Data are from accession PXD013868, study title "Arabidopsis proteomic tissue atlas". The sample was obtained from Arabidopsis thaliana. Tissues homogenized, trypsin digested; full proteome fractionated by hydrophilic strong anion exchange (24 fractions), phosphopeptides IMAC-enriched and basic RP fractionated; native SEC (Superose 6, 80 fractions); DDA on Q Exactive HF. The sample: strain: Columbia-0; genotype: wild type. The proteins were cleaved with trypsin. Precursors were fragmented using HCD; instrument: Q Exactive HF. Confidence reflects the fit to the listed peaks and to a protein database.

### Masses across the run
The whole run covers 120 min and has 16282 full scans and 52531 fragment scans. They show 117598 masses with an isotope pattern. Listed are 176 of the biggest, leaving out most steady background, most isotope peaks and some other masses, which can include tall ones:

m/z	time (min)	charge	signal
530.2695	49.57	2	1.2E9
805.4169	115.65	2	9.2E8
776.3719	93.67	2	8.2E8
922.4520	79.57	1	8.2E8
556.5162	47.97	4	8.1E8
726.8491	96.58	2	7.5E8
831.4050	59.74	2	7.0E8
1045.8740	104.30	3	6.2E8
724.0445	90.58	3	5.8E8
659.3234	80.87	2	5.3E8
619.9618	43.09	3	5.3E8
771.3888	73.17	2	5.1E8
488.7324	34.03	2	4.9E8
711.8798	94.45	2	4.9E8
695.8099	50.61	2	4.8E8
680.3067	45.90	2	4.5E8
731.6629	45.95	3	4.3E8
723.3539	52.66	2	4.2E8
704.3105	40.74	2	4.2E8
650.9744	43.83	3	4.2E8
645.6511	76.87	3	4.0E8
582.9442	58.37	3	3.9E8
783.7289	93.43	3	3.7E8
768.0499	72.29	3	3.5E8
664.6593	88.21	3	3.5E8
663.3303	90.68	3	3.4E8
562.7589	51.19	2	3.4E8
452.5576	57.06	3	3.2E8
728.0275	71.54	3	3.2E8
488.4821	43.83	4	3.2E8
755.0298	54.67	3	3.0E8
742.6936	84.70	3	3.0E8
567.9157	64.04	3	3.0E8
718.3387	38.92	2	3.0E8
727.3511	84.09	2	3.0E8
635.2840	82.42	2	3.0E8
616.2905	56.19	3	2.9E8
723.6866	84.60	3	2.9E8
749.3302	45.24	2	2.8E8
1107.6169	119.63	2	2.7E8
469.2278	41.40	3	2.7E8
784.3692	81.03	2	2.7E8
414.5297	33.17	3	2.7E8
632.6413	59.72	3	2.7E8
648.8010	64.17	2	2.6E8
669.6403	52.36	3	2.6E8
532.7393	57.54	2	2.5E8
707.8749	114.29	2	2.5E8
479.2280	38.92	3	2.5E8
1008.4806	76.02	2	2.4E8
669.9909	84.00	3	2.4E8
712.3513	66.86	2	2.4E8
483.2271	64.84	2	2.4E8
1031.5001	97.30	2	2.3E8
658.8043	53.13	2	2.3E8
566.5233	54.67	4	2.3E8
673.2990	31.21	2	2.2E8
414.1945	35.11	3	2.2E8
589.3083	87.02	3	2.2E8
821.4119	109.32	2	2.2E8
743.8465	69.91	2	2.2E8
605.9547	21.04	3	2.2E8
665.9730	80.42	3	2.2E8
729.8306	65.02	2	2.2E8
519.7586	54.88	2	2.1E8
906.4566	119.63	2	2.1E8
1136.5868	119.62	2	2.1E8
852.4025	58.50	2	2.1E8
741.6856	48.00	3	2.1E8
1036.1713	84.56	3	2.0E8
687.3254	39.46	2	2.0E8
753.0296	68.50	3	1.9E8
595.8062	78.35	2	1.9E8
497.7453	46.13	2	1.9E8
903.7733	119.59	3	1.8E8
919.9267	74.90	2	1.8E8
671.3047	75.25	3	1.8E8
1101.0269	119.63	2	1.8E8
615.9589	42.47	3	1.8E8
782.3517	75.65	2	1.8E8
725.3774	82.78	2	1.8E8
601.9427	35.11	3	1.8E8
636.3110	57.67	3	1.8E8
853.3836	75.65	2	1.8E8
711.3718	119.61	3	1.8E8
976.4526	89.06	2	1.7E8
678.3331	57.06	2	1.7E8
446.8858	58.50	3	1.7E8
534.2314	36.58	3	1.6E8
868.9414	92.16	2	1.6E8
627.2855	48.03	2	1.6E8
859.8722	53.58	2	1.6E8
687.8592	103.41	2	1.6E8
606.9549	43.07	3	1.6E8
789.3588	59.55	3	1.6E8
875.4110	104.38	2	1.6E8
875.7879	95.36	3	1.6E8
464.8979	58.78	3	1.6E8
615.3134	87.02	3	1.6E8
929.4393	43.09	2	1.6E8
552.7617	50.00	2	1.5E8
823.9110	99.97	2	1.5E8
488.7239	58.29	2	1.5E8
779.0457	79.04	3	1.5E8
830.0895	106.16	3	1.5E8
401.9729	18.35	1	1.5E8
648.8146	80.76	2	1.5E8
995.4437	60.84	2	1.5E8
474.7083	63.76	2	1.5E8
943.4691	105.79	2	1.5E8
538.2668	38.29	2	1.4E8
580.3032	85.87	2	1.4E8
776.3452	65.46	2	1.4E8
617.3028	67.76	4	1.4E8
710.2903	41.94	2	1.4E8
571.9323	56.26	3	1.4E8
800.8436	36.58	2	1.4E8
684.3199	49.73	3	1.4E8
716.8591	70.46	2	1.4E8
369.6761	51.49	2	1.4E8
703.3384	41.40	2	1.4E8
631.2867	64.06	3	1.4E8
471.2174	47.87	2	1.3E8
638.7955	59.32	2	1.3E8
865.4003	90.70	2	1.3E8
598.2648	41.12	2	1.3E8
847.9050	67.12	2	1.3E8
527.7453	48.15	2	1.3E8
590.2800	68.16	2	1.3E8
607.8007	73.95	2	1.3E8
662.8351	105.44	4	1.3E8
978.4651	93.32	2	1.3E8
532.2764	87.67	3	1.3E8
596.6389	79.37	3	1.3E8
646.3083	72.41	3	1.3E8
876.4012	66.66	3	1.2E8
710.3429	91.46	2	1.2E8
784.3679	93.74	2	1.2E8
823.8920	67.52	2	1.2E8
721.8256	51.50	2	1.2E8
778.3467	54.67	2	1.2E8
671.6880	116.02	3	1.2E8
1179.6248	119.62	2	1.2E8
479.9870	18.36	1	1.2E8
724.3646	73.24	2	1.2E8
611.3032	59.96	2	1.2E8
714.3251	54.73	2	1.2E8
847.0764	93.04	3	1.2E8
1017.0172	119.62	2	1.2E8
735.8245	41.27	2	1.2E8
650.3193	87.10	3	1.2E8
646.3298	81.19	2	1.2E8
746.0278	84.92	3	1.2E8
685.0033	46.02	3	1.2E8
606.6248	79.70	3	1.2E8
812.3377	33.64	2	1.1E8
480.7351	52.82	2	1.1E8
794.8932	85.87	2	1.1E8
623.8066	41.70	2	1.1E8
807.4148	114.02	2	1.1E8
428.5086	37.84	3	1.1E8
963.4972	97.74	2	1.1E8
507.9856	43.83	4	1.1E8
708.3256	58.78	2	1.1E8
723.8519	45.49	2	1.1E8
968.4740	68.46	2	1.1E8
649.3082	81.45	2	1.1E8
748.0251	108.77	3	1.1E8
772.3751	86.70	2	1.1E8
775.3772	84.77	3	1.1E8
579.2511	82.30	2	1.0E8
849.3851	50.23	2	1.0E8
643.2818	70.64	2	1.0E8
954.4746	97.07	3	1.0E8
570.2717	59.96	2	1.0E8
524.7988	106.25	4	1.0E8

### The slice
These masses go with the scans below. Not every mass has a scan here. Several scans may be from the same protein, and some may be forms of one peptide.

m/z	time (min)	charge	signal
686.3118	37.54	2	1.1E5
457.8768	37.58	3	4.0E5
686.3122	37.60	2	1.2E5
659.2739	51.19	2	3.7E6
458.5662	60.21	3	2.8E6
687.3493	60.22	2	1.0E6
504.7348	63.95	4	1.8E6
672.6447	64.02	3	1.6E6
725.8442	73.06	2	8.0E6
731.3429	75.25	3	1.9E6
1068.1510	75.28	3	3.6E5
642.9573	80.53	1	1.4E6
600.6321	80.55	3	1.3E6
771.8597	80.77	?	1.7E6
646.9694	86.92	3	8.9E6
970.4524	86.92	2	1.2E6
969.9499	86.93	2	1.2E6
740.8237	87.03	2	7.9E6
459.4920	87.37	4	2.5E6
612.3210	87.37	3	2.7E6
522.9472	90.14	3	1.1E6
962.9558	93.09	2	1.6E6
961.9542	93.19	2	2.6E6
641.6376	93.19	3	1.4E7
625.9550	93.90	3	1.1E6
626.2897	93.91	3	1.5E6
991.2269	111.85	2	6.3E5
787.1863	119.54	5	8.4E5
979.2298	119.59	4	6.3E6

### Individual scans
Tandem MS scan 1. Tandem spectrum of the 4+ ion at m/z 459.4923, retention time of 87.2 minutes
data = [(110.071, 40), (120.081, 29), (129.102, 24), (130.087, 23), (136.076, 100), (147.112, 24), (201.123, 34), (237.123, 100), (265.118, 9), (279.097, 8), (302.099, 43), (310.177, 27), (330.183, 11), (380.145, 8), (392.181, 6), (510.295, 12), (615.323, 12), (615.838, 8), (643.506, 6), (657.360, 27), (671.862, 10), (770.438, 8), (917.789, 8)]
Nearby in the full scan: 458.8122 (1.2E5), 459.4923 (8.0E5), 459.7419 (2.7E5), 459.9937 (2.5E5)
Fragment ions: y1 +K 147.112; y2 +Y 310.177; y4 +SL 510.295; y5 +F 657.360; y6 +L 770.438; y10^2 615.323; y11^2 +I 671.862; b2 +TY 265.118; b3 +D 380.145; y1-18 129.102; y1-17 130.087; a2 237.123; int SL 201.123; int YD 279.097; int YDL 392.181; imm. H 110.071; imm. F 120.081; imm. Y 136.076
Proposed peptide: TYDLIHANHLFSLYK (firm, 99%)
From: Probable methyltransferase PMT2 (At1g26850, B9DFI7)

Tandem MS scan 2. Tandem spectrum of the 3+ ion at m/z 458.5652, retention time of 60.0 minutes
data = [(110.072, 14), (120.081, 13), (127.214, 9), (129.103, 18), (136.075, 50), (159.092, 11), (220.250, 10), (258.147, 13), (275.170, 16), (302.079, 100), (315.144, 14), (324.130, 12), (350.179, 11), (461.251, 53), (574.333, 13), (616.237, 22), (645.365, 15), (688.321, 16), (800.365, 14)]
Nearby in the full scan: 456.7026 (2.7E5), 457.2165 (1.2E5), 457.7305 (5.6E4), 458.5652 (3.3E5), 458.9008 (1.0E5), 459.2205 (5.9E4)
Fragment ions: y2 +QK 275.170; y3 +W 461.251; y4 +I 574.333; y5 +A 645.365; b5 616.237; b7 +IA 800.365; y1-18 129.103; y2-17 258.147; int WQ 315.144; int EHG 324.130; imm. H 110.072; imm. Y 136.075; imm. W 159.092
Proposed peptide: YEHGEIAIWQK (firm, 99%)
From: Probable methyltransferase PMT2 (At1g26850, B9DFI7)

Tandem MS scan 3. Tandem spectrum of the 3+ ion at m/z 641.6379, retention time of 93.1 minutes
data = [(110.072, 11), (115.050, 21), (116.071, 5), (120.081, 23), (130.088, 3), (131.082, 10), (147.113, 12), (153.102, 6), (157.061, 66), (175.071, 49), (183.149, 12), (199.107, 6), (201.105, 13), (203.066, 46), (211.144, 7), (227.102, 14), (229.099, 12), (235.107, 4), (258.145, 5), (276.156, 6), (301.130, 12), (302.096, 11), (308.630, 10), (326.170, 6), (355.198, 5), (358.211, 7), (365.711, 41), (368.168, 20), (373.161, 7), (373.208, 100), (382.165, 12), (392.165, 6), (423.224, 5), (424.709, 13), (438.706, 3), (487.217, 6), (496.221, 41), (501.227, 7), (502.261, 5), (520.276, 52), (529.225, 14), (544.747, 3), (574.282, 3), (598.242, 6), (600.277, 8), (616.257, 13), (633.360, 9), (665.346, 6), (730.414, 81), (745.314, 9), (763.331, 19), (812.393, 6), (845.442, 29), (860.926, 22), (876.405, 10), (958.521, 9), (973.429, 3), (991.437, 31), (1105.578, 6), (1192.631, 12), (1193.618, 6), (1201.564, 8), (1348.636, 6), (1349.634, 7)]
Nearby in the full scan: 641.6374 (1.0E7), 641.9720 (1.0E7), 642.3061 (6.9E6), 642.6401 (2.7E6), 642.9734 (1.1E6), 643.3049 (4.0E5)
Fragment ions: y1 +K 147.113; y2 +E 276.156; y3 +P 373.208; y4 +F 520.276; y5 +I 633.360; y6 +P 730.414; y6^2 365.711; y7 +D 845.442; y7^2 423.224; y8 +I 958.521; y10 +SF 1192.631; y11^2 +H 665.346; y13^2 +MY 812.393; y14^2 +P 860.926; y14^3 574.282; b2 +SD 203.066; y1-17 130.088; y2-18 258.145; y3-18 355.198; y4-18 502.261; a2 175.071; int PI-28 183.149; int PE-28 199.107; int PM-28 201.105; int PI 211.144; int PE 227.102; int PM 229.099; int SF 235.107; int YH 301.130; int IDP 326.170; int PIF 358.211; int PMY 392.165; int PMYH 529.225; int PMYHS 616.257; imm. H 110.072; imm. F 120.081
Proposed peptide: SDPMYHSFIDPIFPEK (firm, 99%)
From: Protein RDM1 (RDM1, Q9LUJ3)

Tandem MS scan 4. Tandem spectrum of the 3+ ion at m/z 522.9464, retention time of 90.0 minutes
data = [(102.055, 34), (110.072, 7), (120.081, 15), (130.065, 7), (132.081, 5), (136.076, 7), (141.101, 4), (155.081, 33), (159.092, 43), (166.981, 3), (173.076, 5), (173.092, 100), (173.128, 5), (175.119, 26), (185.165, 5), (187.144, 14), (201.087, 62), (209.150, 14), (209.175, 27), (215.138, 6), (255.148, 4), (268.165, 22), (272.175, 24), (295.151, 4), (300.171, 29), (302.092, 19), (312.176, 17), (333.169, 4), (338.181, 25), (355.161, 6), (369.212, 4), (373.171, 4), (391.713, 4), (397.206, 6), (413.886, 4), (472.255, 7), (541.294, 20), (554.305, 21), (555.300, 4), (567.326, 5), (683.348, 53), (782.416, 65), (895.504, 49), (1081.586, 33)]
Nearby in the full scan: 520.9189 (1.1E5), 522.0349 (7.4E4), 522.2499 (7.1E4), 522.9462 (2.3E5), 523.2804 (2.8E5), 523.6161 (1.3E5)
Fragment ions: y1 +R 175.119; y2 +H 312.176; y4 +EI 554.305; y5 +E 683.348; y6 +V 782.416; y6^2 391.713; y7 +L 895.504; y8 +W 1081.586; y8^2 541.294; b2 +AE 201.087; b4 +AT 373.171; y2-17 295.151; y5-18^2 333.169; b4-18 355.161; a2 173.092; int TI-28 187.144; int TI 215.138; int IW-28 272.175; int IW 300.171; int ATIW 472.255; imm. E 102.055; imm. H 110.072; imm. W 159.092
Proposed peptide: AEATIWLVEEIHR (firm, 99%)
From: Protein RDM1 (RDM1, Q9LUJ3)

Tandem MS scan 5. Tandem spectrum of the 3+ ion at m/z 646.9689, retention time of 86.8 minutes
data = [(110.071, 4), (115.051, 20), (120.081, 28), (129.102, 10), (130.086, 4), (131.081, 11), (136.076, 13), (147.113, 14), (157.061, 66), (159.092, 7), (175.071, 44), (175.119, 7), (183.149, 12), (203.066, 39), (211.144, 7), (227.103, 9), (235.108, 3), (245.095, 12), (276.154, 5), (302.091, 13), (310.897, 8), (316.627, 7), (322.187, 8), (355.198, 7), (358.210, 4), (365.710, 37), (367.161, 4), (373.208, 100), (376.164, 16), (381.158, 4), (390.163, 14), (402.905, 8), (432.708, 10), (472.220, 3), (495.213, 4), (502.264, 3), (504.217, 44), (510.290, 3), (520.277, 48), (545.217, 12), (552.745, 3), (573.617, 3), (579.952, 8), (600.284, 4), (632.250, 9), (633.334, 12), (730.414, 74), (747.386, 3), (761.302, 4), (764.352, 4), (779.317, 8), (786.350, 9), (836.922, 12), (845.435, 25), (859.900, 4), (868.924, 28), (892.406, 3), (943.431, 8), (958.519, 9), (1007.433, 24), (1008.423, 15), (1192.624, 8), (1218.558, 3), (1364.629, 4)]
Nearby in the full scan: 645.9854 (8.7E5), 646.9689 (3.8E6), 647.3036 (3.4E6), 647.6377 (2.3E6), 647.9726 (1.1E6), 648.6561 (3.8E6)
Relative to scan 3, the neutral mass is about 15.99 Da heavier. Shared peaks include that scan's y2, y3, y4, y6, y6^2, y7, y8 and y10. Shifted by that mass, divided by the ion's charge: that scan's y14^2 to 868.924.
Fragment ions: y1 +K 147.113; y2 +E 276.154; y3 +P 373.208; y4 +F 520.277; y6 +PI 730.414; y6^2 365.710; y7 +D 845.435; y8 +I 958.519; y10 +SF 1192.624; y14^2 868.924; b2 +SD 203.066; y1-18 129.102; y1-17 130.086; y3-18 355.198; y4-18 502.264; y14-64^2 836.922; a2 175.071; int PI-28 183.149; int PI 211.144; int PE 227.103; int SF 235.108; int PM[Oxidation] 245.095; int PIF 358.210; int PM[Oxidation]YH 545.217; int PM[Oxidation]YHS 632.250; int PM[Oxidation]YHSF 779.317; imm. H 110.071; imm. F 120.081; imm. Y 136.076
Proposed peptide: SDPM[Oxidation]YHSFIDPIFPEK (firm, 99%)
From: Protein RDM1 (RDM1, Q9LUJ3)

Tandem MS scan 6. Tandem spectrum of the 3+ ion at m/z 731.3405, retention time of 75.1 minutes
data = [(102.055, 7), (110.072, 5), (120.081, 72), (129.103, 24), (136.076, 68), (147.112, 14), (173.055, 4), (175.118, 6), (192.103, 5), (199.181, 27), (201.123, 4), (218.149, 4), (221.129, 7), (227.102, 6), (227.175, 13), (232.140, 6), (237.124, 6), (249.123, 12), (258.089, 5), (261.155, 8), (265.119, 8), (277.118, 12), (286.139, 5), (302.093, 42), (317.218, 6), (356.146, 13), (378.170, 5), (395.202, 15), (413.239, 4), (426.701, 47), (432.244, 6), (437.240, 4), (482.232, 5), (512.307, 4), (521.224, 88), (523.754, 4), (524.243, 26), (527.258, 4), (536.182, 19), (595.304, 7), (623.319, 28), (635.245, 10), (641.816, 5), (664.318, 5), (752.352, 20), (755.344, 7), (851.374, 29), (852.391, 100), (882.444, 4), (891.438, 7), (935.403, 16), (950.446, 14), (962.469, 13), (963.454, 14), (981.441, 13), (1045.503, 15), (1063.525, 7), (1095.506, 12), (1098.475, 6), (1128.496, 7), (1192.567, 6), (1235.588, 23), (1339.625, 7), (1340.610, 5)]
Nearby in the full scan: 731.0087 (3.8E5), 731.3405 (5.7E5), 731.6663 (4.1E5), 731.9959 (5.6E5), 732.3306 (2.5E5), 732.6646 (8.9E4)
Fragment ions: y1 +K 147.112; y2 +A 218.149; y3 +V 317.218; y4 +D 432.244; y5 +Y 595.304; y6 +C[Carbamidomethyl] 755.344; y6^2 378.170; y7 +P 852.391; y7^2 426.701; y8 +E 981.441; y9 +F 1128.496; b2 +YT 265.119; b4 +YV 527.258; b5 +H 664.318; b8 +GGI 891.438; b9 +A 962.469; b10 +T 1063.525; b12 +FE 1339.625; y1-18 129.103; y2-17 201.123; b10-18 1045.503; b11-18 1192.567; a2 237.124; int TF-28 221.129; int EP 227.102; int TF 249.123; int PC[Carbamidomethyl] 258.089; int FE 277.118; int DVA 286.139; int PC[Carbamidomethyl]YD 536.182; int PC[Carbamidomethyl]YDV 635.245; imm. E 102.055; imm. H 110.072; imm. F 120.081; imm. Y 136.076
Proposed peptide: YTYVHGGIATFEPC[Carbamidomethyl]YDVAK with an M+1 precursor (firm, 99%)
From: Outer envelope pore protein 24A, chloroplastic (OEP24A, Q1H5C9)

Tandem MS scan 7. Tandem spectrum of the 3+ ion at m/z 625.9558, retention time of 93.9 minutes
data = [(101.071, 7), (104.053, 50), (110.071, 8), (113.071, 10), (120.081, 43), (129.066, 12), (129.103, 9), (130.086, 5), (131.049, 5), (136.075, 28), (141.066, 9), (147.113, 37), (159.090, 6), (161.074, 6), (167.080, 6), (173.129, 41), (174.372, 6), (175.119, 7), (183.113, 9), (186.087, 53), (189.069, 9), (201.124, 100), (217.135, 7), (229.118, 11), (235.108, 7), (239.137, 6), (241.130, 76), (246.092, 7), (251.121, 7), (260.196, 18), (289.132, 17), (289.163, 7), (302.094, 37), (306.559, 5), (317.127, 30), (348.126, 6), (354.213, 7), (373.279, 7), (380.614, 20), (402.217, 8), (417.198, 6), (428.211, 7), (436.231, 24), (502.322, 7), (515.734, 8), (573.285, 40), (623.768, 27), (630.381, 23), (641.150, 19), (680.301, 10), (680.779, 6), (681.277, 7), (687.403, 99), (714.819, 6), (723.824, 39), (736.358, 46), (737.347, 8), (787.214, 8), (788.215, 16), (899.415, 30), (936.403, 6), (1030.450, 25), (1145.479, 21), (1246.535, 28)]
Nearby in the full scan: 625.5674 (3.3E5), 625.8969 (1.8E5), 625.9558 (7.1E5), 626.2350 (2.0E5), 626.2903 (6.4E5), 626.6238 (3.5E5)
Fragment ions: y1 +R 175.119; y2 +N 289.163; y3 +F 436.231; y4 +H 573.285; y5 +Y 736.358; y6 +Y 899.415; y7 +M 1030.450; y7^2 515.734; y8 +D 1145.479; y9 +T 1246.535; y9^2 623.768; y10^2 +L 680.301; y11^2 +S 723.824; b2 +AG 129.066; b3 +G 186.087; b4 +M 317.127; y11-18^2 714.819; a2 101.071; a4 289.132; int GM-28 161.074; int IS-28 173.129; int IS-18 183.113; int GM 189.069; int IS 201.124; int GGM 246.092; int SLTD 417.198; imm. M 104.053; imm. H 110.071; imm. F 120.081; imm. Y 136.075
Proposed peptide: AGGMISLTDMYYHFNR (firm, 99%)
From: Vacuolar protein sorting-associated protein 36 (VPS36, Q9FF81)

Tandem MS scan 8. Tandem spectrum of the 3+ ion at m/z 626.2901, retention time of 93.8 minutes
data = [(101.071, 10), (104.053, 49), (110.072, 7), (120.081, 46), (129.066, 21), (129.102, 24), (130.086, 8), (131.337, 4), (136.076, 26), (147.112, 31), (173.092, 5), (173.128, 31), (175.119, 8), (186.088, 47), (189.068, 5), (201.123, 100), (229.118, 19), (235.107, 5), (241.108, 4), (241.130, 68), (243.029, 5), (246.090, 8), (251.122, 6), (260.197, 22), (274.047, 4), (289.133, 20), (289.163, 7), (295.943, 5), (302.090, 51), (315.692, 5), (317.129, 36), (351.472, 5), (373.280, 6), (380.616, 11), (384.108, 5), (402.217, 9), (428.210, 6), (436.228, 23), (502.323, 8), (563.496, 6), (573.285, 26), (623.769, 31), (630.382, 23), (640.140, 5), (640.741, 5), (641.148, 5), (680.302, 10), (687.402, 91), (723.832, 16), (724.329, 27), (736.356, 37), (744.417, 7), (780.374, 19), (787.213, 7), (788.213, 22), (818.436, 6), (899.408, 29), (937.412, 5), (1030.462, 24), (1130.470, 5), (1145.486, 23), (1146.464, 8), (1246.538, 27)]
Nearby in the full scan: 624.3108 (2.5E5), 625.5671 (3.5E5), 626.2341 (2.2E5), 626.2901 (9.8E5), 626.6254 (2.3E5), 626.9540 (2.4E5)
Fragment ions: y1 +R 175.119; y2 +N 289.163; y3 +F 436.228; y4 +H 573.285; y5 +Y 736.356; y6 +Y 899.408; y7 +M 1030.462; y8 +D 1145.486; y9 +T 1246.538; y9^2 623.769; y10^2 +L 680.302; y11^2 +S 723.832; y12^2 +I 780.374; b2 +AG 129.066; b3 +G 186.088; b4 +M 317.129; a2 101.071; a4 289.133; int IS-28 173.128; int GM 189.068; int IS 201.123; int GGM 246.090; imm. M 104.053; imm. H 110.072; imm. F 120.081; imm. Y 136.076; y11^2 isotope 724.329
Proposed peptide: AGGMISLTDMYYHFNR with an M+1 precursor (firm, 99%)
From: Vacuolar protein sorting-associated protein 36 (VPS36, Q9FF81)

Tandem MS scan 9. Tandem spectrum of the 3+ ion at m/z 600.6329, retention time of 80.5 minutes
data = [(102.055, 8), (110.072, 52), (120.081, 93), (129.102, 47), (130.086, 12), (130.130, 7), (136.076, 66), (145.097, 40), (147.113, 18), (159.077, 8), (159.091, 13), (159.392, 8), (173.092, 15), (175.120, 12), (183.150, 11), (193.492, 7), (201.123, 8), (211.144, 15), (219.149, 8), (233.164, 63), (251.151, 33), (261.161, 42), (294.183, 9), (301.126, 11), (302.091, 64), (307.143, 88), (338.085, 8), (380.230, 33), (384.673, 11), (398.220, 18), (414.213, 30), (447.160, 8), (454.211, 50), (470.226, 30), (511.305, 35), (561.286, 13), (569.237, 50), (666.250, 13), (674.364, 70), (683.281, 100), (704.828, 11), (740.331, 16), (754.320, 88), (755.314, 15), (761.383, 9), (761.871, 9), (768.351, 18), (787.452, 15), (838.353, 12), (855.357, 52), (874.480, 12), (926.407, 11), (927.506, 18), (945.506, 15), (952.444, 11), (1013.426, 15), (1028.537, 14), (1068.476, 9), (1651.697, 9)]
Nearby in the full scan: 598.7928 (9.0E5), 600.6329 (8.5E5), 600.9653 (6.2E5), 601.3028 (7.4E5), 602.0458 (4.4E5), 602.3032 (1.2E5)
Fragment ions: y1 +K 147.113; y2 +C[Carbamidomethyl] 307.143; y3 +F 454.211; y4 +D 569.237; y5 +N 683.281; y6 +A 754.320; y7 +T 855.357; y8 +A 926.407; y9 +S 1013.426; b2 +IF 261.161; b4 +IH 511.305; b5 +Y 674.364; b6 +L 787.452; b7 +S 874.480; b8 +A 945.506; y1-18 129.102; y1-17 130.086; y5-17 666.250; y7-17 838.353; y12-18^2 704.828; b8-18 927.506; a2 233.164; int AT-28 145.097; int SA 159.077; int AT 173.092; int LS 201.123; int IH 251.151; int HY 301.126; int FIH 398.220; int IHY 414.213; imm. H 110.072; imm. F 120.081; imm. Y 136.076
Proposed peptide: IFIHYLSATANDFC[Carbamidomethyl]K (firm, 99%)
From: DNA polymerase II subunit B4 (NF-YB11, Q9ZQH2)

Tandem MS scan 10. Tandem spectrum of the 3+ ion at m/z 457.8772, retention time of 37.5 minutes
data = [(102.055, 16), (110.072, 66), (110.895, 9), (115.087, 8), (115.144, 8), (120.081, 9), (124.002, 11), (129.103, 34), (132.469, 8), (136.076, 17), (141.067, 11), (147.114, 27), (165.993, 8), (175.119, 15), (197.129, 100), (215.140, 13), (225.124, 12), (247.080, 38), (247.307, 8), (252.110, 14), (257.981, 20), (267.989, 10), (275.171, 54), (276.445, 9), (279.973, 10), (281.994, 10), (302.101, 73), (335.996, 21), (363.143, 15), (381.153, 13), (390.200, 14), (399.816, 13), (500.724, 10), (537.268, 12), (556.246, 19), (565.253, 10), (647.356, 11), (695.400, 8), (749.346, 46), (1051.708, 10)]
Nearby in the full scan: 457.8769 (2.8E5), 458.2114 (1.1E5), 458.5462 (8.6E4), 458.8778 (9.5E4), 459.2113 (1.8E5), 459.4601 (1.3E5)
Fragment ions: y1 +K 147.114; y3 +AG 275.171; y4 +N[Deamidated] 390.200; y5 +F 537.268; y7 +PD 749.346; y9^2 +NH 500.724; y10^2 +E 565.253; y1-18 129.103; y10-18^2 556.246; b2-18 225.124; a1 102.055; a2 215.140; int ENH-18 363.143; int ENH 381.153; imm. H 110.072; imm. F 120.081
Proposed peptide: ELENHPDFN[Deamidated]AGK (firm, 99%)
From: Isoaspartyl peptidase/L-asparaginase 1 (At5g08100, P50287)

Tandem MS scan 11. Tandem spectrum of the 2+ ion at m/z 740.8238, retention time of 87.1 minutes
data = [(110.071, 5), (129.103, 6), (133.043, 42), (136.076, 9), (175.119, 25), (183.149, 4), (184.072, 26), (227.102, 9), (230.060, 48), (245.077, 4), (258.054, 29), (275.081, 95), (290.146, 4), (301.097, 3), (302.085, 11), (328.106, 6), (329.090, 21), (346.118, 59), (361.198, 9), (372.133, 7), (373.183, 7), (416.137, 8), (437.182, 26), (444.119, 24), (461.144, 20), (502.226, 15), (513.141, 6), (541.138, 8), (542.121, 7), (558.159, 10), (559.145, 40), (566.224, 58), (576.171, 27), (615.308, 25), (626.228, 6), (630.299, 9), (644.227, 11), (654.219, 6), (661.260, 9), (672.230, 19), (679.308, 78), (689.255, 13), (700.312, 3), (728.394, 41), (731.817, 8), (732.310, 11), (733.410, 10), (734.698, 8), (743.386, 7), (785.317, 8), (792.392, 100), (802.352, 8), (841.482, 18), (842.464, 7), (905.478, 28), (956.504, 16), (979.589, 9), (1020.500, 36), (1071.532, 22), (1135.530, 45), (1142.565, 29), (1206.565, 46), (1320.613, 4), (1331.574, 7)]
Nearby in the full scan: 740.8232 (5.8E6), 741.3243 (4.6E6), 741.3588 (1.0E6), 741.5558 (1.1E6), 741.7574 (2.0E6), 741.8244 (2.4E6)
Fragment ions: y1 +R 175.119; y2 +D 290.146; y3 +M[Oxidation] 437.182; y4 +E 566.224; y5 +L 679.308; y6 +L 792.392; y7 +I 905.478; y8 +D 1020.500; y9 +D 1135.530; y10 +A 1206.565; y11 +N 1320.613; b2 +C[Carbamidomethyl]N 275.081; b3 +A 346.118; b4 +D 461.144; b5 +D 576.171; b6 +I 689.255; y3-64 373.183; y4-64 502.226; y5-64 615.308; y6-64 728.394; y7-64 841.482; y8-64 956.504; y9-64 1071.532; y10-64 1142.565; b2-17 258.054; b3-18 328.106; b3-17 329.090; b4-17 444.119; b5-18 558.159; b5-17 559.145; b6-17 672.230; b7-17 785.317; a1 133.043; a6 661.260; precursor-18^2 731.817; precursor-17^2 732.310
Proposed peptide: C[Carbamidomethyl]NADDILLEM[Oxidation]DR (firm, 99%)
From: Probable methyltransferase PMT2 (At1g26850, B9DFI7)

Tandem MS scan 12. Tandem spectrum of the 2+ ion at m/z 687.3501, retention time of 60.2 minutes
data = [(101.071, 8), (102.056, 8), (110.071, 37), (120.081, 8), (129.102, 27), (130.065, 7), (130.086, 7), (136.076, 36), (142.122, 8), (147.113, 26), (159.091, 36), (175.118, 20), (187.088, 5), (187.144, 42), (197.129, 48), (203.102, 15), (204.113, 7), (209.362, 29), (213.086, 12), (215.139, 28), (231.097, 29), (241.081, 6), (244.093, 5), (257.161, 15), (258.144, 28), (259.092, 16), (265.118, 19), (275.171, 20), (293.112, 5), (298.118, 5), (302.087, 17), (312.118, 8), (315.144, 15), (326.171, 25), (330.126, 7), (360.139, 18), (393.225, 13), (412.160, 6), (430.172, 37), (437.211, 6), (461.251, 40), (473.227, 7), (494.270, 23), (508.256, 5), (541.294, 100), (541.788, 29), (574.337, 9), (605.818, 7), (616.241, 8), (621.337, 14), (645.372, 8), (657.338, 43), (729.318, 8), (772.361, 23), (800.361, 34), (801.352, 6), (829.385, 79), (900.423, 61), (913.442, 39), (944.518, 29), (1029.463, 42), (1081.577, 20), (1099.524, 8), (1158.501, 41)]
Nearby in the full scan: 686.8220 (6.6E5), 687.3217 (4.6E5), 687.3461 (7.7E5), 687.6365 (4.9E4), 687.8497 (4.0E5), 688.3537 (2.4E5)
The same neutral mass as scan 2, at another charge and at about the same time. The peaks in common include that scan's b5, b7, y2, y3, y4 and y5.
Fragment ions: y1 +K 147.113; y2 +Q 275.171; y3 +W 461.251; y4 +I 574.337; y5 +A 645.372; y8 +GEI 944.518; y9 +H 1081.577; y9^2 541.294; y10^2 +E 605.818; b2 +YE 293.112; b3 +H 430.172; b5 +GE 616.241; b6 +I 729.318; b7 +A 800.361; b8 +I 913.442; b9 +W 1099.524; y1-18 129.102; y1-17 130.086; y2-18 257.161; y2-17 258.144; b3-18 412.160; a2 265.118; int WQ 315.144; imm. Q 101.071; imm. E 102.056; imm. H 110.071; imm. Y 136.076; imm. W 159.091
Proposed peptide: YEHGEIAIWQK (good, 90%)
From: Probable methyltransferase PMT2 (At1g26850, B9DFI7)
Looks chimeric with: LTEEAGDYTAFR (2+), giving y1 175.118; b2 215.139; y3 393.225; b4 473.227; y4 494.270; y5 657.338; y6 772.361; y7 829.385; y8 900.423; y9 1029.463; y10 1158.501

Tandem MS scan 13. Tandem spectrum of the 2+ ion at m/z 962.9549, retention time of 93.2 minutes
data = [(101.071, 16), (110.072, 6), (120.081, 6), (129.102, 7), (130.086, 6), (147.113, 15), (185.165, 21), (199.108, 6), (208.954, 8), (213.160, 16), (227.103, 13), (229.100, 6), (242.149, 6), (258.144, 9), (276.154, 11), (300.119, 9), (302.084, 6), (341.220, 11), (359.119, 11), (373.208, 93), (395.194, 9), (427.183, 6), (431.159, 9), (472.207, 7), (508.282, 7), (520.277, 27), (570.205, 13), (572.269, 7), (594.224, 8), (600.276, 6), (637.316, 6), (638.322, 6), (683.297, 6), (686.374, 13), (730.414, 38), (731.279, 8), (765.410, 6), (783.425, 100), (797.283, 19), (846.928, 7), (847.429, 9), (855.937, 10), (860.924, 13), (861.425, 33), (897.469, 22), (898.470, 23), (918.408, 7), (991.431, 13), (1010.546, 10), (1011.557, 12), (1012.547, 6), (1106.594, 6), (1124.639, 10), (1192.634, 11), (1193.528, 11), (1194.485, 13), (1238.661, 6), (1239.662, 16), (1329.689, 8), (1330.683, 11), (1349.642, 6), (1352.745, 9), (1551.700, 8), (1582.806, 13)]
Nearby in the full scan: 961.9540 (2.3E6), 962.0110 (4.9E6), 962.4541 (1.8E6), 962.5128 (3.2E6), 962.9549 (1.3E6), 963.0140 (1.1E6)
Fragment ions: y1 +K 147.113; y2 +E 276.154; y3 +P 373.208; y4 +F 520.277; y6 +PI 730.414; y10 1192.634; y11 +H 1329.689; y14^2 +PMY 860.924; b3 +SDP 300.119; b4 +M 431.159; b5 +Y 594.224; b6 +H 731.279; y1-18 129.102; y1-17 130.086; y2-18 258.144; imm. H 110.072; imm. F 120.081; y14^2 isotope 861.425; y11 isotope 1330.683
Proposed peptide: SDPMYHSFIDPIFPEK with an M+2 precursor (firm, 99%)
From: Protein RDM1 (RDM1, Q9LUJ3)

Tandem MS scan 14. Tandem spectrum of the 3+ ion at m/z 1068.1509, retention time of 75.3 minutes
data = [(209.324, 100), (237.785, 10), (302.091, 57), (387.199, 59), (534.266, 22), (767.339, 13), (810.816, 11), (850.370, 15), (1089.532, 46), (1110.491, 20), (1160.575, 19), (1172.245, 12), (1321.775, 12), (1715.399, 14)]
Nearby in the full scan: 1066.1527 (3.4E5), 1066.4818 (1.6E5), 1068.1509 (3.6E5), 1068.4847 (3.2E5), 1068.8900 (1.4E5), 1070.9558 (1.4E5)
Fragment ions: y3 +PDR 387.199; y4 +F 534.266; y10 1089.532; y11 +A 1160.575; b7 850.370; b9 +PY 1110.491
Proposed peptide: KM[Oxidation]EAC[Carbamidomethyl]ITPYPETSSSDEVAGGELQAFPDR with an M+1 precursor (tentative, 60%)
From: Probable methyltransferase PMT2 (At1g26850, B9DFI7), if the peptide is right

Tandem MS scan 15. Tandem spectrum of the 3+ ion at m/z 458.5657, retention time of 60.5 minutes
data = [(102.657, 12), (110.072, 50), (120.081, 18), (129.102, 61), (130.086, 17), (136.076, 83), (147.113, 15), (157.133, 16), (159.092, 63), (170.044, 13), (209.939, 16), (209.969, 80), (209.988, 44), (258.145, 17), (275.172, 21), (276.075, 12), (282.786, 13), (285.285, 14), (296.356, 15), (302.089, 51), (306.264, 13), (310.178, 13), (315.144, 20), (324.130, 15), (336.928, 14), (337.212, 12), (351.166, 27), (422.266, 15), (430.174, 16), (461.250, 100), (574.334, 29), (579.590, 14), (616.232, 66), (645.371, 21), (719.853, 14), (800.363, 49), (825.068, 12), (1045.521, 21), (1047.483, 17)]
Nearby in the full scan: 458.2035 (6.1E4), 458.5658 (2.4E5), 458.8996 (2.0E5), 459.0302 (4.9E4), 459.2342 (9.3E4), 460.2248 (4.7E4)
The same precursor as scan 2. The peaks in common include that scan's b5, b7, y2, y3, y4 and y5.
Fragment ions: y1 +K 147.113; y2 +Q 275.172; y3 +W 461.250; y4 +I 574.334; y5 +A 645.371; b3 +YEH 430.174; b5 +GE 616.232; b7 +IA 800.363; y1-18 129.102; y1-17 130.086; y2-17 258.145; int WQ 315.144; int EHG 324.130; imm. H 110.072; imm. Y 136.076; imm. W 159.092
Proposed peptide: YEHGEIAIWQK (firm, 99%)
From: Probable methyltransferase PMT2 (At1g26850, B9DFI7)

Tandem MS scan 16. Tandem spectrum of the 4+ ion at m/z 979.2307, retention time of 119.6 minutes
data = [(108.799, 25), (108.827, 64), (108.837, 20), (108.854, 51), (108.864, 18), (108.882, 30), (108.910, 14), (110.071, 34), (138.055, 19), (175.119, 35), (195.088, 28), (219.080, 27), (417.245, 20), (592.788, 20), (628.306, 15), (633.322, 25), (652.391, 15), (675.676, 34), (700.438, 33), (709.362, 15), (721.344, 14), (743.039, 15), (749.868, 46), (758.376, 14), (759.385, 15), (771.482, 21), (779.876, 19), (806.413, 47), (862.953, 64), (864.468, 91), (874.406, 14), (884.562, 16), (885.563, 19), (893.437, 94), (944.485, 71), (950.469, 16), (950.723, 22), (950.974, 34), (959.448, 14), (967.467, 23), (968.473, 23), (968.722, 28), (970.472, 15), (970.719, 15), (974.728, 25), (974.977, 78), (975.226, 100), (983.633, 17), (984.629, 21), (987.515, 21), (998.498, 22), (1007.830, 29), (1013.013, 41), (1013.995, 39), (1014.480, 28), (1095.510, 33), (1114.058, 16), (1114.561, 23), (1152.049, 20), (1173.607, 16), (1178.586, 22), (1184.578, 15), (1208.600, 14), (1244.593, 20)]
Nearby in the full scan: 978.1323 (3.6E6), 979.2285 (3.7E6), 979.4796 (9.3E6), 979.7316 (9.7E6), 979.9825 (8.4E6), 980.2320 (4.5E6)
Fragment ions: y1 +R 175.119; y5 633.322; y7 +PY 893.437; y10 +GPH 1184.578; y10^2 592.788; y11^2 +A 628.306; y14^2 +GSV 749.868; y15^2 +L 806.413; y16^2 +I 862.953; y17^2 +Y 944.485; y18^2 +H 1013.013; y18^3 675.676; y19^3 +T 709.362; y20^2 +T 1114.058; y20^3 743.039; y21^2 +E 1178.586; y34^4 950.469; b9 959.448; b11 +WV 1244.593; b14^2 +TNV 779.876; b19^2 1095.510; b20^2 +I 1152.049; b21^2 +L 1208.600; b28^3 1007.830; precursor-18^4 974.728; precursor-17^4 974.977; imm. H 110.071; y34^4 isotope 950.723; y34^4 2nd isotope 950.974; precursor-17^4 isotope 975.226; y20^2 isotope 1114.561
Proposed peptide: DATSEAIRDWVTNVETTHYILGSVAGPHPYPMMVR (good, 90%)
From: Tryptophan synthase beta chain 1, chloroplastic (TSB1, P14671) (or a close relative)

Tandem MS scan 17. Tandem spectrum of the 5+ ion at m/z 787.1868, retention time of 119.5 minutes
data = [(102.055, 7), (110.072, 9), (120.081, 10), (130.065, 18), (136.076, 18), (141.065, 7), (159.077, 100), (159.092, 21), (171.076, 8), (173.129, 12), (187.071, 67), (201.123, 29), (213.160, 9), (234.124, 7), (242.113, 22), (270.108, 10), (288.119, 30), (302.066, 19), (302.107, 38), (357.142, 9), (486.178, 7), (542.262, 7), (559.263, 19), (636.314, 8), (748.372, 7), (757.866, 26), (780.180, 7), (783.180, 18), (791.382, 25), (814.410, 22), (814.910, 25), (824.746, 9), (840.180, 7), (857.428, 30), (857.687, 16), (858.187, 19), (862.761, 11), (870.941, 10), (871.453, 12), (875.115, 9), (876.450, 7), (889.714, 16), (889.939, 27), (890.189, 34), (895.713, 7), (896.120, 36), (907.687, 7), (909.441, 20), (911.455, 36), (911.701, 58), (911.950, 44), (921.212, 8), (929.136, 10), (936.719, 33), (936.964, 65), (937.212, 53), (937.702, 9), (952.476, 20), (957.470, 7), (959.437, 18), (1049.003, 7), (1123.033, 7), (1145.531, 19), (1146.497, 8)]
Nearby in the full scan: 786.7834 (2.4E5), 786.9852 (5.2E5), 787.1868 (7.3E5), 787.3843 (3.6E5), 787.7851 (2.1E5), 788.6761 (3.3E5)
Fragment ions: y7 909.441; y11^2 636.314; y14^2 +GSV 757.866; y15^2 +L 814.410; y16^2 +I 870.941; y17^2 +Y 952.476; y20^3 +TTH 748.372; y21^3 +E 791.382; y24^3 +TNV 896.120; y25^3 +V 929.136; b2 +DA 187.071; b3 +T 288.119; b9 959.437; b10 +W 1145.531; b3-18 270.108; b4-18 357.142; b5-18 486.178; a2 159.077; precursor-18^5 783.180; imm. E 102.055; imm. H 110.072; imm. Y 136.076; imm. W 159.092; y15^2 isotope 814.910
Proposed peptide: DATSEAIRDWVTNVETTHYILGSVAGPHPYPM[Oxidation]MVR with an M+2 precursor (tentative, 45%); else DATSEAIRDWVTNVETTHYILGSVAGPHPYPMM[Oxidation]VR with an M+2 precursor (tentative, 40%)
The site of the modification is ambiguous.
From: Tryptophan synthase beta chain 1, chloroplastic (TSB1, P14671) (or a close relative)

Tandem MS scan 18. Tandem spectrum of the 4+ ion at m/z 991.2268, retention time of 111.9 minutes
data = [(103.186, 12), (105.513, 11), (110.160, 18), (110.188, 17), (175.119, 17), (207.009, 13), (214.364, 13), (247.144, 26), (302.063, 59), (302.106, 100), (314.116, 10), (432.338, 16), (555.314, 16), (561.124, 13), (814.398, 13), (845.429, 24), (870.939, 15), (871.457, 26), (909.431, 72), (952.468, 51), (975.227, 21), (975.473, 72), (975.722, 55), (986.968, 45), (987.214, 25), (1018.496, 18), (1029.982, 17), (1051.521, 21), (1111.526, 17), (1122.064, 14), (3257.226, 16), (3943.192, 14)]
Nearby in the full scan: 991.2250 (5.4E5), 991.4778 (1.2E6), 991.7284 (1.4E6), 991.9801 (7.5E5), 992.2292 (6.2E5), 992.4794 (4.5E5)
Fragment ions: y1 +R 175.119; y7 909.431; y15^2 814.398; y16^2 +I 870.939; y17^2 +Y 952.468; y20^2 +TTH 1122.064; b18^2 1029.982; b19^2 +Y 1111.526; b28^3 1018.496; precursor-64^4 975.227; precursor-17^4 986.968; precursor-64^4 isotope 975.473; precursor-64^4 2nd isotope 975.722; precursor-17^4 isotope 987.214
Proposed peptide: DATSEAIRDW[Dioxidation]VTNVETTHYILGSVAGPHPYPM[Oxidation]MVR (speculative, 20%); else DATSEAIRDW[Dioxidation]VTNVETTHYILGSVAGPHPYPMM[Oxidation]VR (speculative, 10%)
The site of the modification is ambiguous.
From: Tryptophan synthase beta chain 1, chloroplastic (TSB1, P14671) (or a close relative), if the peptide is right

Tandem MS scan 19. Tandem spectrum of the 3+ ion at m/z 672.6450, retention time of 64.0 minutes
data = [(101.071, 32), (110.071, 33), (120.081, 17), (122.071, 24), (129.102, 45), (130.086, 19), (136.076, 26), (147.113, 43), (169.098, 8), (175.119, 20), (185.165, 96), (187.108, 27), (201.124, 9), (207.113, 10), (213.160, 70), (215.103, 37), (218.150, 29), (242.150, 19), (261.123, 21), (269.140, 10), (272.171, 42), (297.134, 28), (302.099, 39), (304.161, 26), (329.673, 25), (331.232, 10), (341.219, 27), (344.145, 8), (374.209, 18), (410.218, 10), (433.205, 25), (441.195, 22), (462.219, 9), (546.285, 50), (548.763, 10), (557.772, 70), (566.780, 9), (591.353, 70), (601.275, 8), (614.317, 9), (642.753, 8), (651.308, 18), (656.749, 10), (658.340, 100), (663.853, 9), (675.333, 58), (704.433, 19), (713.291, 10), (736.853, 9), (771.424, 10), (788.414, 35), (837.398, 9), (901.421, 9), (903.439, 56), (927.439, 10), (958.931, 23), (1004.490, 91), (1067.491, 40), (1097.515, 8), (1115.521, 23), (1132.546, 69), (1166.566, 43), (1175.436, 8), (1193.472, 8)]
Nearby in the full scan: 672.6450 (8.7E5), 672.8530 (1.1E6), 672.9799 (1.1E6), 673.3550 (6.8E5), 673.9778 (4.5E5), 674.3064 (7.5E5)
Fragment ions: y1 +K 147.113; y2 +A 218.150; y3 +L 331.232; y5 +PY 591.353; y6 +L 704.433; y12^2 736.853; y15^2 +EAE 901.421; y15^3 601.275; y16^2 +D 958.931; b2 +VD 215.103; b3 +E 344.145; b10 1175.436; b11^2 +H 656.749; b12^2 +L 713.291; y1-18 129.102; y1-17 130.086; y2-17 201.124; a2 187.108; precursor-64^3 651.308; int LPY 374.209; imm. H 110.071; imm. Y 136.076
Proposed peptide: VDEAEHSMEM[Oxidation]HLPYLAK (tentative, 50%); else VDEAEHSM[Oxidation]EMHLPYLAK (tentative, 45%)
The site of the modification is ambiguous.
From: AmmeMemoRadiSam system protein B (At2g25280, Q9SIR5)
Looks chimeric with: VLQTDIELEER (2+), giving y1 175.119; b2 213.160; y2 304.161; b3 341.219; y3 433.205; y4 546.285; y5 675.333; y6 788.414; y7 903.439; y8 1004.490; y9 1132.546

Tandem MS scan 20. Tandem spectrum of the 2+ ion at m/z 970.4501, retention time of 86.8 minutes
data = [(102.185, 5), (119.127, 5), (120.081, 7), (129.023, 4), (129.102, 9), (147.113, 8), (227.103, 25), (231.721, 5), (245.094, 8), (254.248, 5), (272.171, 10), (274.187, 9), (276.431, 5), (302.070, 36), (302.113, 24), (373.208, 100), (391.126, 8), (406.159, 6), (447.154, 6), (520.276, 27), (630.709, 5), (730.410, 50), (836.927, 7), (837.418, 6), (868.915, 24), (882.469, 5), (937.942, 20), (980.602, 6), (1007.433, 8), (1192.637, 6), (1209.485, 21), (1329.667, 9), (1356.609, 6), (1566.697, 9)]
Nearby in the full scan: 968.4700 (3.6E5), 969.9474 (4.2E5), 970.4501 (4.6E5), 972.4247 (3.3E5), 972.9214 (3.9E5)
Fragment ions: y1 +K 147.113; y3 +PE 373.208; y4 +F 520.276; y6 +PI 730.410; y10 1192.637; y11 +H 1329.667; y14^2 +PM[Oxidation]Y 868.915; b4 447.154; b10 1209.485; b13 +PIF 1566.697; y1-18 129.102; y14-64^2 836.927; int PE 227.103; int PM[Oxidation] 245.094; imm. F 120.081
Proposed peptide: SDPM[Oxidation]YHSFIDPIFPEK with an M+1 precursor (firm, 98%)
From: Protein RDM1 (RDM1, Q9LUJ3)

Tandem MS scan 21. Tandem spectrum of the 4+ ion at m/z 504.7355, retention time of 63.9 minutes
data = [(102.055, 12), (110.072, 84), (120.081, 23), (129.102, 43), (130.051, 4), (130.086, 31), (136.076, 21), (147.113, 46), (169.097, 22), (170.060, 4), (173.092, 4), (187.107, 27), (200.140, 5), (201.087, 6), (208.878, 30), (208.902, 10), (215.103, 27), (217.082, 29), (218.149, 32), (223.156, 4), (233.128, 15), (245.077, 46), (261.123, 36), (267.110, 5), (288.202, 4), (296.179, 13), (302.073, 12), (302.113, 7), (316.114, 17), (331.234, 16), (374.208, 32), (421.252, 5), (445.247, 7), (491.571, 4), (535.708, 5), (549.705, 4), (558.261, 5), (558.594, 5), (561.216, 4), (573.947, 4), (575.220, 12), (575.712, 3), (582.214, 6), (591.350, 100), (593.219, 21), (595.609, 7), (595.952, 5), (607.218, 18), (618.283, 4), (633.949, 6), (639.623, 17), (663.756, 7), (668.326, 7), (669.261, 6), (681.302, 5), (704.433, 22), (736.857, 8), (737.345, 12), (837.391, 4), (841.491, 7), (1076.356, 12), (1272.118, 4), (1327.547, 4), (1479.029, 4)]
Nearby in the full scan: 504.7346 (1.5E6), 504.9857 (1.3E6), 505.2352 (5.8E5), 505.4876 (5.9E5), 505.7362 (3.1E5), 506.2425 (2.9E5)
Fragment ions: y1 +K 147.113; y2 +A 218.149; y3 +L 331.234; y5 +PY 591.350; y5^2 296.179; y6 +L 704.433; y7 +H 841.491; y7^2 421.252; y11^2 668.326; y12^2 +H 736.857; y12^3 491.571; y14^3 +AE 558.261; y16^3 +DE 639.623; b2 +VD 215.103; y1-18 129.102; y1-17 130.086; y2-18 200.140; a2 187.107; int EA-28 173.092; int EA 201.087; int DE-28 217.082; int PY-28 233.128; int DE 245.077; int PY 261.123; int EH 267.110; int DEA 316.114; int LPY 374.208; int PYLA 445.247; imm. E 102.055; imm. H 110.072; imm. Y 136.076; y14^3 isotope 558.594
Proposed peptide: VDEAEHSM[Oxidation]EMHLPYLAK (tentative, 55%); else VDEAEHSMEM[Oxidation]HLPYLAK (tentative, 45%)
The site of the modification is ambiguous.
From: AmmeMemoRadiSam system protein B (At2g25280, Q9SIR5)

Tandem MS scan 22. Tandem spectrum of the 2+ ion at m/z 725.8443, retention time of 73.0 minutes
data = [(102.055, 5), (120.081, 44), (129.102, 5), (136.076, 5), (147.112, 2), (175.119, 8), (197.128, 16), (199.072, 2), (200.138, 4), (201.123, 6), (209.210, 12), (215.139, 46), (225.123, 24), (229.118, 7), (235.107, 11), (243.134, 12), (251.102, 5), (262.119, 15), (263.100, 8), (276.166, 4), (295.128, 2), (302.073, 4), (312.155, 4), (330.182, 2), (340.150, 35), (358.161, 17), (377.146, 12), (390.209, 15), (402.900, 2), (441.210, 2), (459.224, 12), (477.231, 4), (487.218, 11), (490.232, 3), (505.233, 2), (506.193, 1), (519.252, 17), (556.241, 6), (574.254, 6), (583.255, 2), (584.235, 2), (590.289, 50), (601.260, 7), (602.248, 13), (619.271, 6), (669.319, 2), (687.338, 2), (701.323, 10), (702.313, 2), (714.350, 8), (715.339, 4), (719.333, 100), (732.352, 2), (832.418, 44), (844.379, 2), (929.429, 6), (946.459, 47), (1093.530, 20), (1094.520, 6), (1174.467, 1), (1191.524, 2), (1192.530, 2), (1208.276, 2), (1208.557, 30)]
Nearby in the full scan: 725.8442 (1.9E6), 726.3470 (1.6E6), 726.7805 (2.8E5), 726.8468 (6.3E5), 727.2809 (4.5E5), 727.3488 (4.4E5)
Fragment ions: y1 +R 175.119; y2 +T 276.166; y3 +N 390.209; y4 +E 519.252; y5 +A 590.289; y6 +E 719.333; y7 +I 832.418; y8 +N 946.459; y9 +F 1093.530; y10 +D 1208.557; b2 +EL 243.134; b3 +D 358.161; b4 +F 505.233; b5 +N 619.271; b6 +I 732.352; y6-18 701.323; y6-17 702.313; y8-17 929.429; y10-17 1191.524; b2-18 225.123; b3-18 340.150; b4-18 487.218; b5-18 601.260; b5-17 602.248; b6-18 714.350; b7-17 844.379; a1 102.055; a2 215.139; a4 477.231; int LD-28 201.123; int LD 229.118; int DF-28 235.107; int FN 262.119; int DF 263.100; int DFN 377.146; int LDFN 490.232; imm. F 120.081; y10-17 isotope 1192.530
Proposed peptide: ELDFNIEAENTR (firm, 99%)
From: ABC1 family protein (At5g24810, F4KIJ2)

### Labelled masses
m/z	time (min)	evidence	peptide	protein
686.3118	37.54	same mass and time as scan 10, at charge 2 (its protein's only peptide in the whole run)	ELENHPDFN[Deamidated]AGK	At5g08100 (rests on one peptide)
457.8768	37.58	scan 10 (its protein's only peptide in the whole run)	ELENHPDFN[Deamidated]AGK	At5g08100 (rests on one peptide)
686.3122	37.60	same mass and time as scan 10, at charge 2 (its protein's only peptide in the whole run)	ELENHPDFN[Deamidated]AGK	At5g08100 (rests on one peptide)
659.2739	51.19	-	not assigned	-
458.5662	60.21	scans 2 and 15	YEHGEIAIWQK	At1g26850
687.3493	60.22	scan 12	YEHGEIAIWQK	At1g26850
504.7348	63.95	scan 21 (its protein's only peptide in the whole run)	VDEAEHSM[Oxidation]EMHLPYLAK (site uncertain)	AmmeMemoRadiSam system protein B (Q9SIR5) (rests on one peptide)
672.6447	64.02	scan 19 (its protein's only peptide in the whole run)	VDEAEHSMEM[Oxidation]HLPYLAK (site uncertain)	AmmeMemoRadiSam system protein B (Q9SIR5) (rests on one peptide)
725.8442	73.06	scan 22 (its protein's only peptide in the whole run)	ELDFNIEAENTR	ABC1 family protein (F4KIJ2) (rests on one peptide)
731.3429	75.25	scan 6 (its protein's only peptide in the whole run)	YTYVHGGIATFEPC[Carbamidomethyl]YDVAK with an M+1 precursor	OEP24A (rests on one peptide)
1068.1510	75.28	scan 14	KM[Oxidation]EAC[Carbamidomethyl]ITPYPETSSSDEVAGGELQAFPDR with an M+1 precursor (uncertain)	At1g26850, if the peptide is right
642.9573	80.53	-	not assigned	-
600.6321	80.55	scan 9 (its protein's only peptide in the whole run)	IFIHYLSATANDFC[Carbamidomethyl]K	NF-YB11 (rests on one peptide)
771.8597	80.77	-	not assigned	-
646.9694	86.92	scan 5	SDPM[Oxidation]YHSFIDPIFPEK	RDM1
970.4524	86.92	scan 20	SDPM[Oxidation]YHSFIDPIFPEK with an M+1 precursor	RDM1
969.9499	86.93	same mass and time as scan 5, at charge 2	SDPM[Oxidation]YHSFIDPIFPEK	RDM1
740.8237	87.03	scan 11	C[Carbamidomethyl]NADDILLEM[Oxidation]DR	At1g26850
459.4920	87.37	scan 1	TYDLIHANHLFSLYK	At1g26850
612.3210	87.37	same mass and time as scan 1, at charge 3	TYDLIHANHLFSLYK	At1g26850
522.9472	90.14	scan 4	AEATIWLVEEIHR	RDM1
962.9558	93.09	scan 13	SDPMYHSFIDPIFPEK with an M+2 precursor	RDM1
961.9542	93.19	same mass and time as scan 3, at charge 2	SDPMYHSFIDPIFPEK	RDM1
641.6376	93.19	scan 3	SDPMYHSFIDPIFPEK	RDM1
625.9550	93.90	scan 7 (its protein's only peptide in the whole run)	AGGMISLTDMYYHFNR	VPS36 (rests on one peptide)
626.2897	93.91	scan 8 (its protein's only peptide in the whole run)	AGGMISLTDMYYHFNR with an M+1 precursor	VPS36 (rests on one peptide)
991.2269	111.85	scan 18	DATSEAIRDW[Dioxidation]VTNVETTHYILGSVAGPHPYPM[Oxidation]MVR (only a guess)	TSB1 (or a close relative), if the peptide is right
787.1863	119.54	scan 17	DATSEAIRDWVTNVETTHYILGSVAGPHPYPM[Oxidation]MVR with an M+2 precursor (site uncertain)	TSB1 (or a close relative)
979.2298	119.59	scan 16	DATSEAIRDWVTNVETTHYILGSVAGPHPYPMMVR	TSB1 (or a close relative)

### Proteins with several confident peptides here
- Scans 1, 2, 11, 12 and 15: 3 peptides of Probable methyltransferase PMT2 (At1g26850, B9DFI7). These scans cover residues 348-358, 526-540 and 543-554 of its 616 residues. Scan 14 may belong here too.
- Scans 3, 4, 5, 13 and 20: 2 peptides of Protein RDM1 (RDM1, Q9LUJ3). These scans cover residues 122-134 and 148-163 of its 163 residues.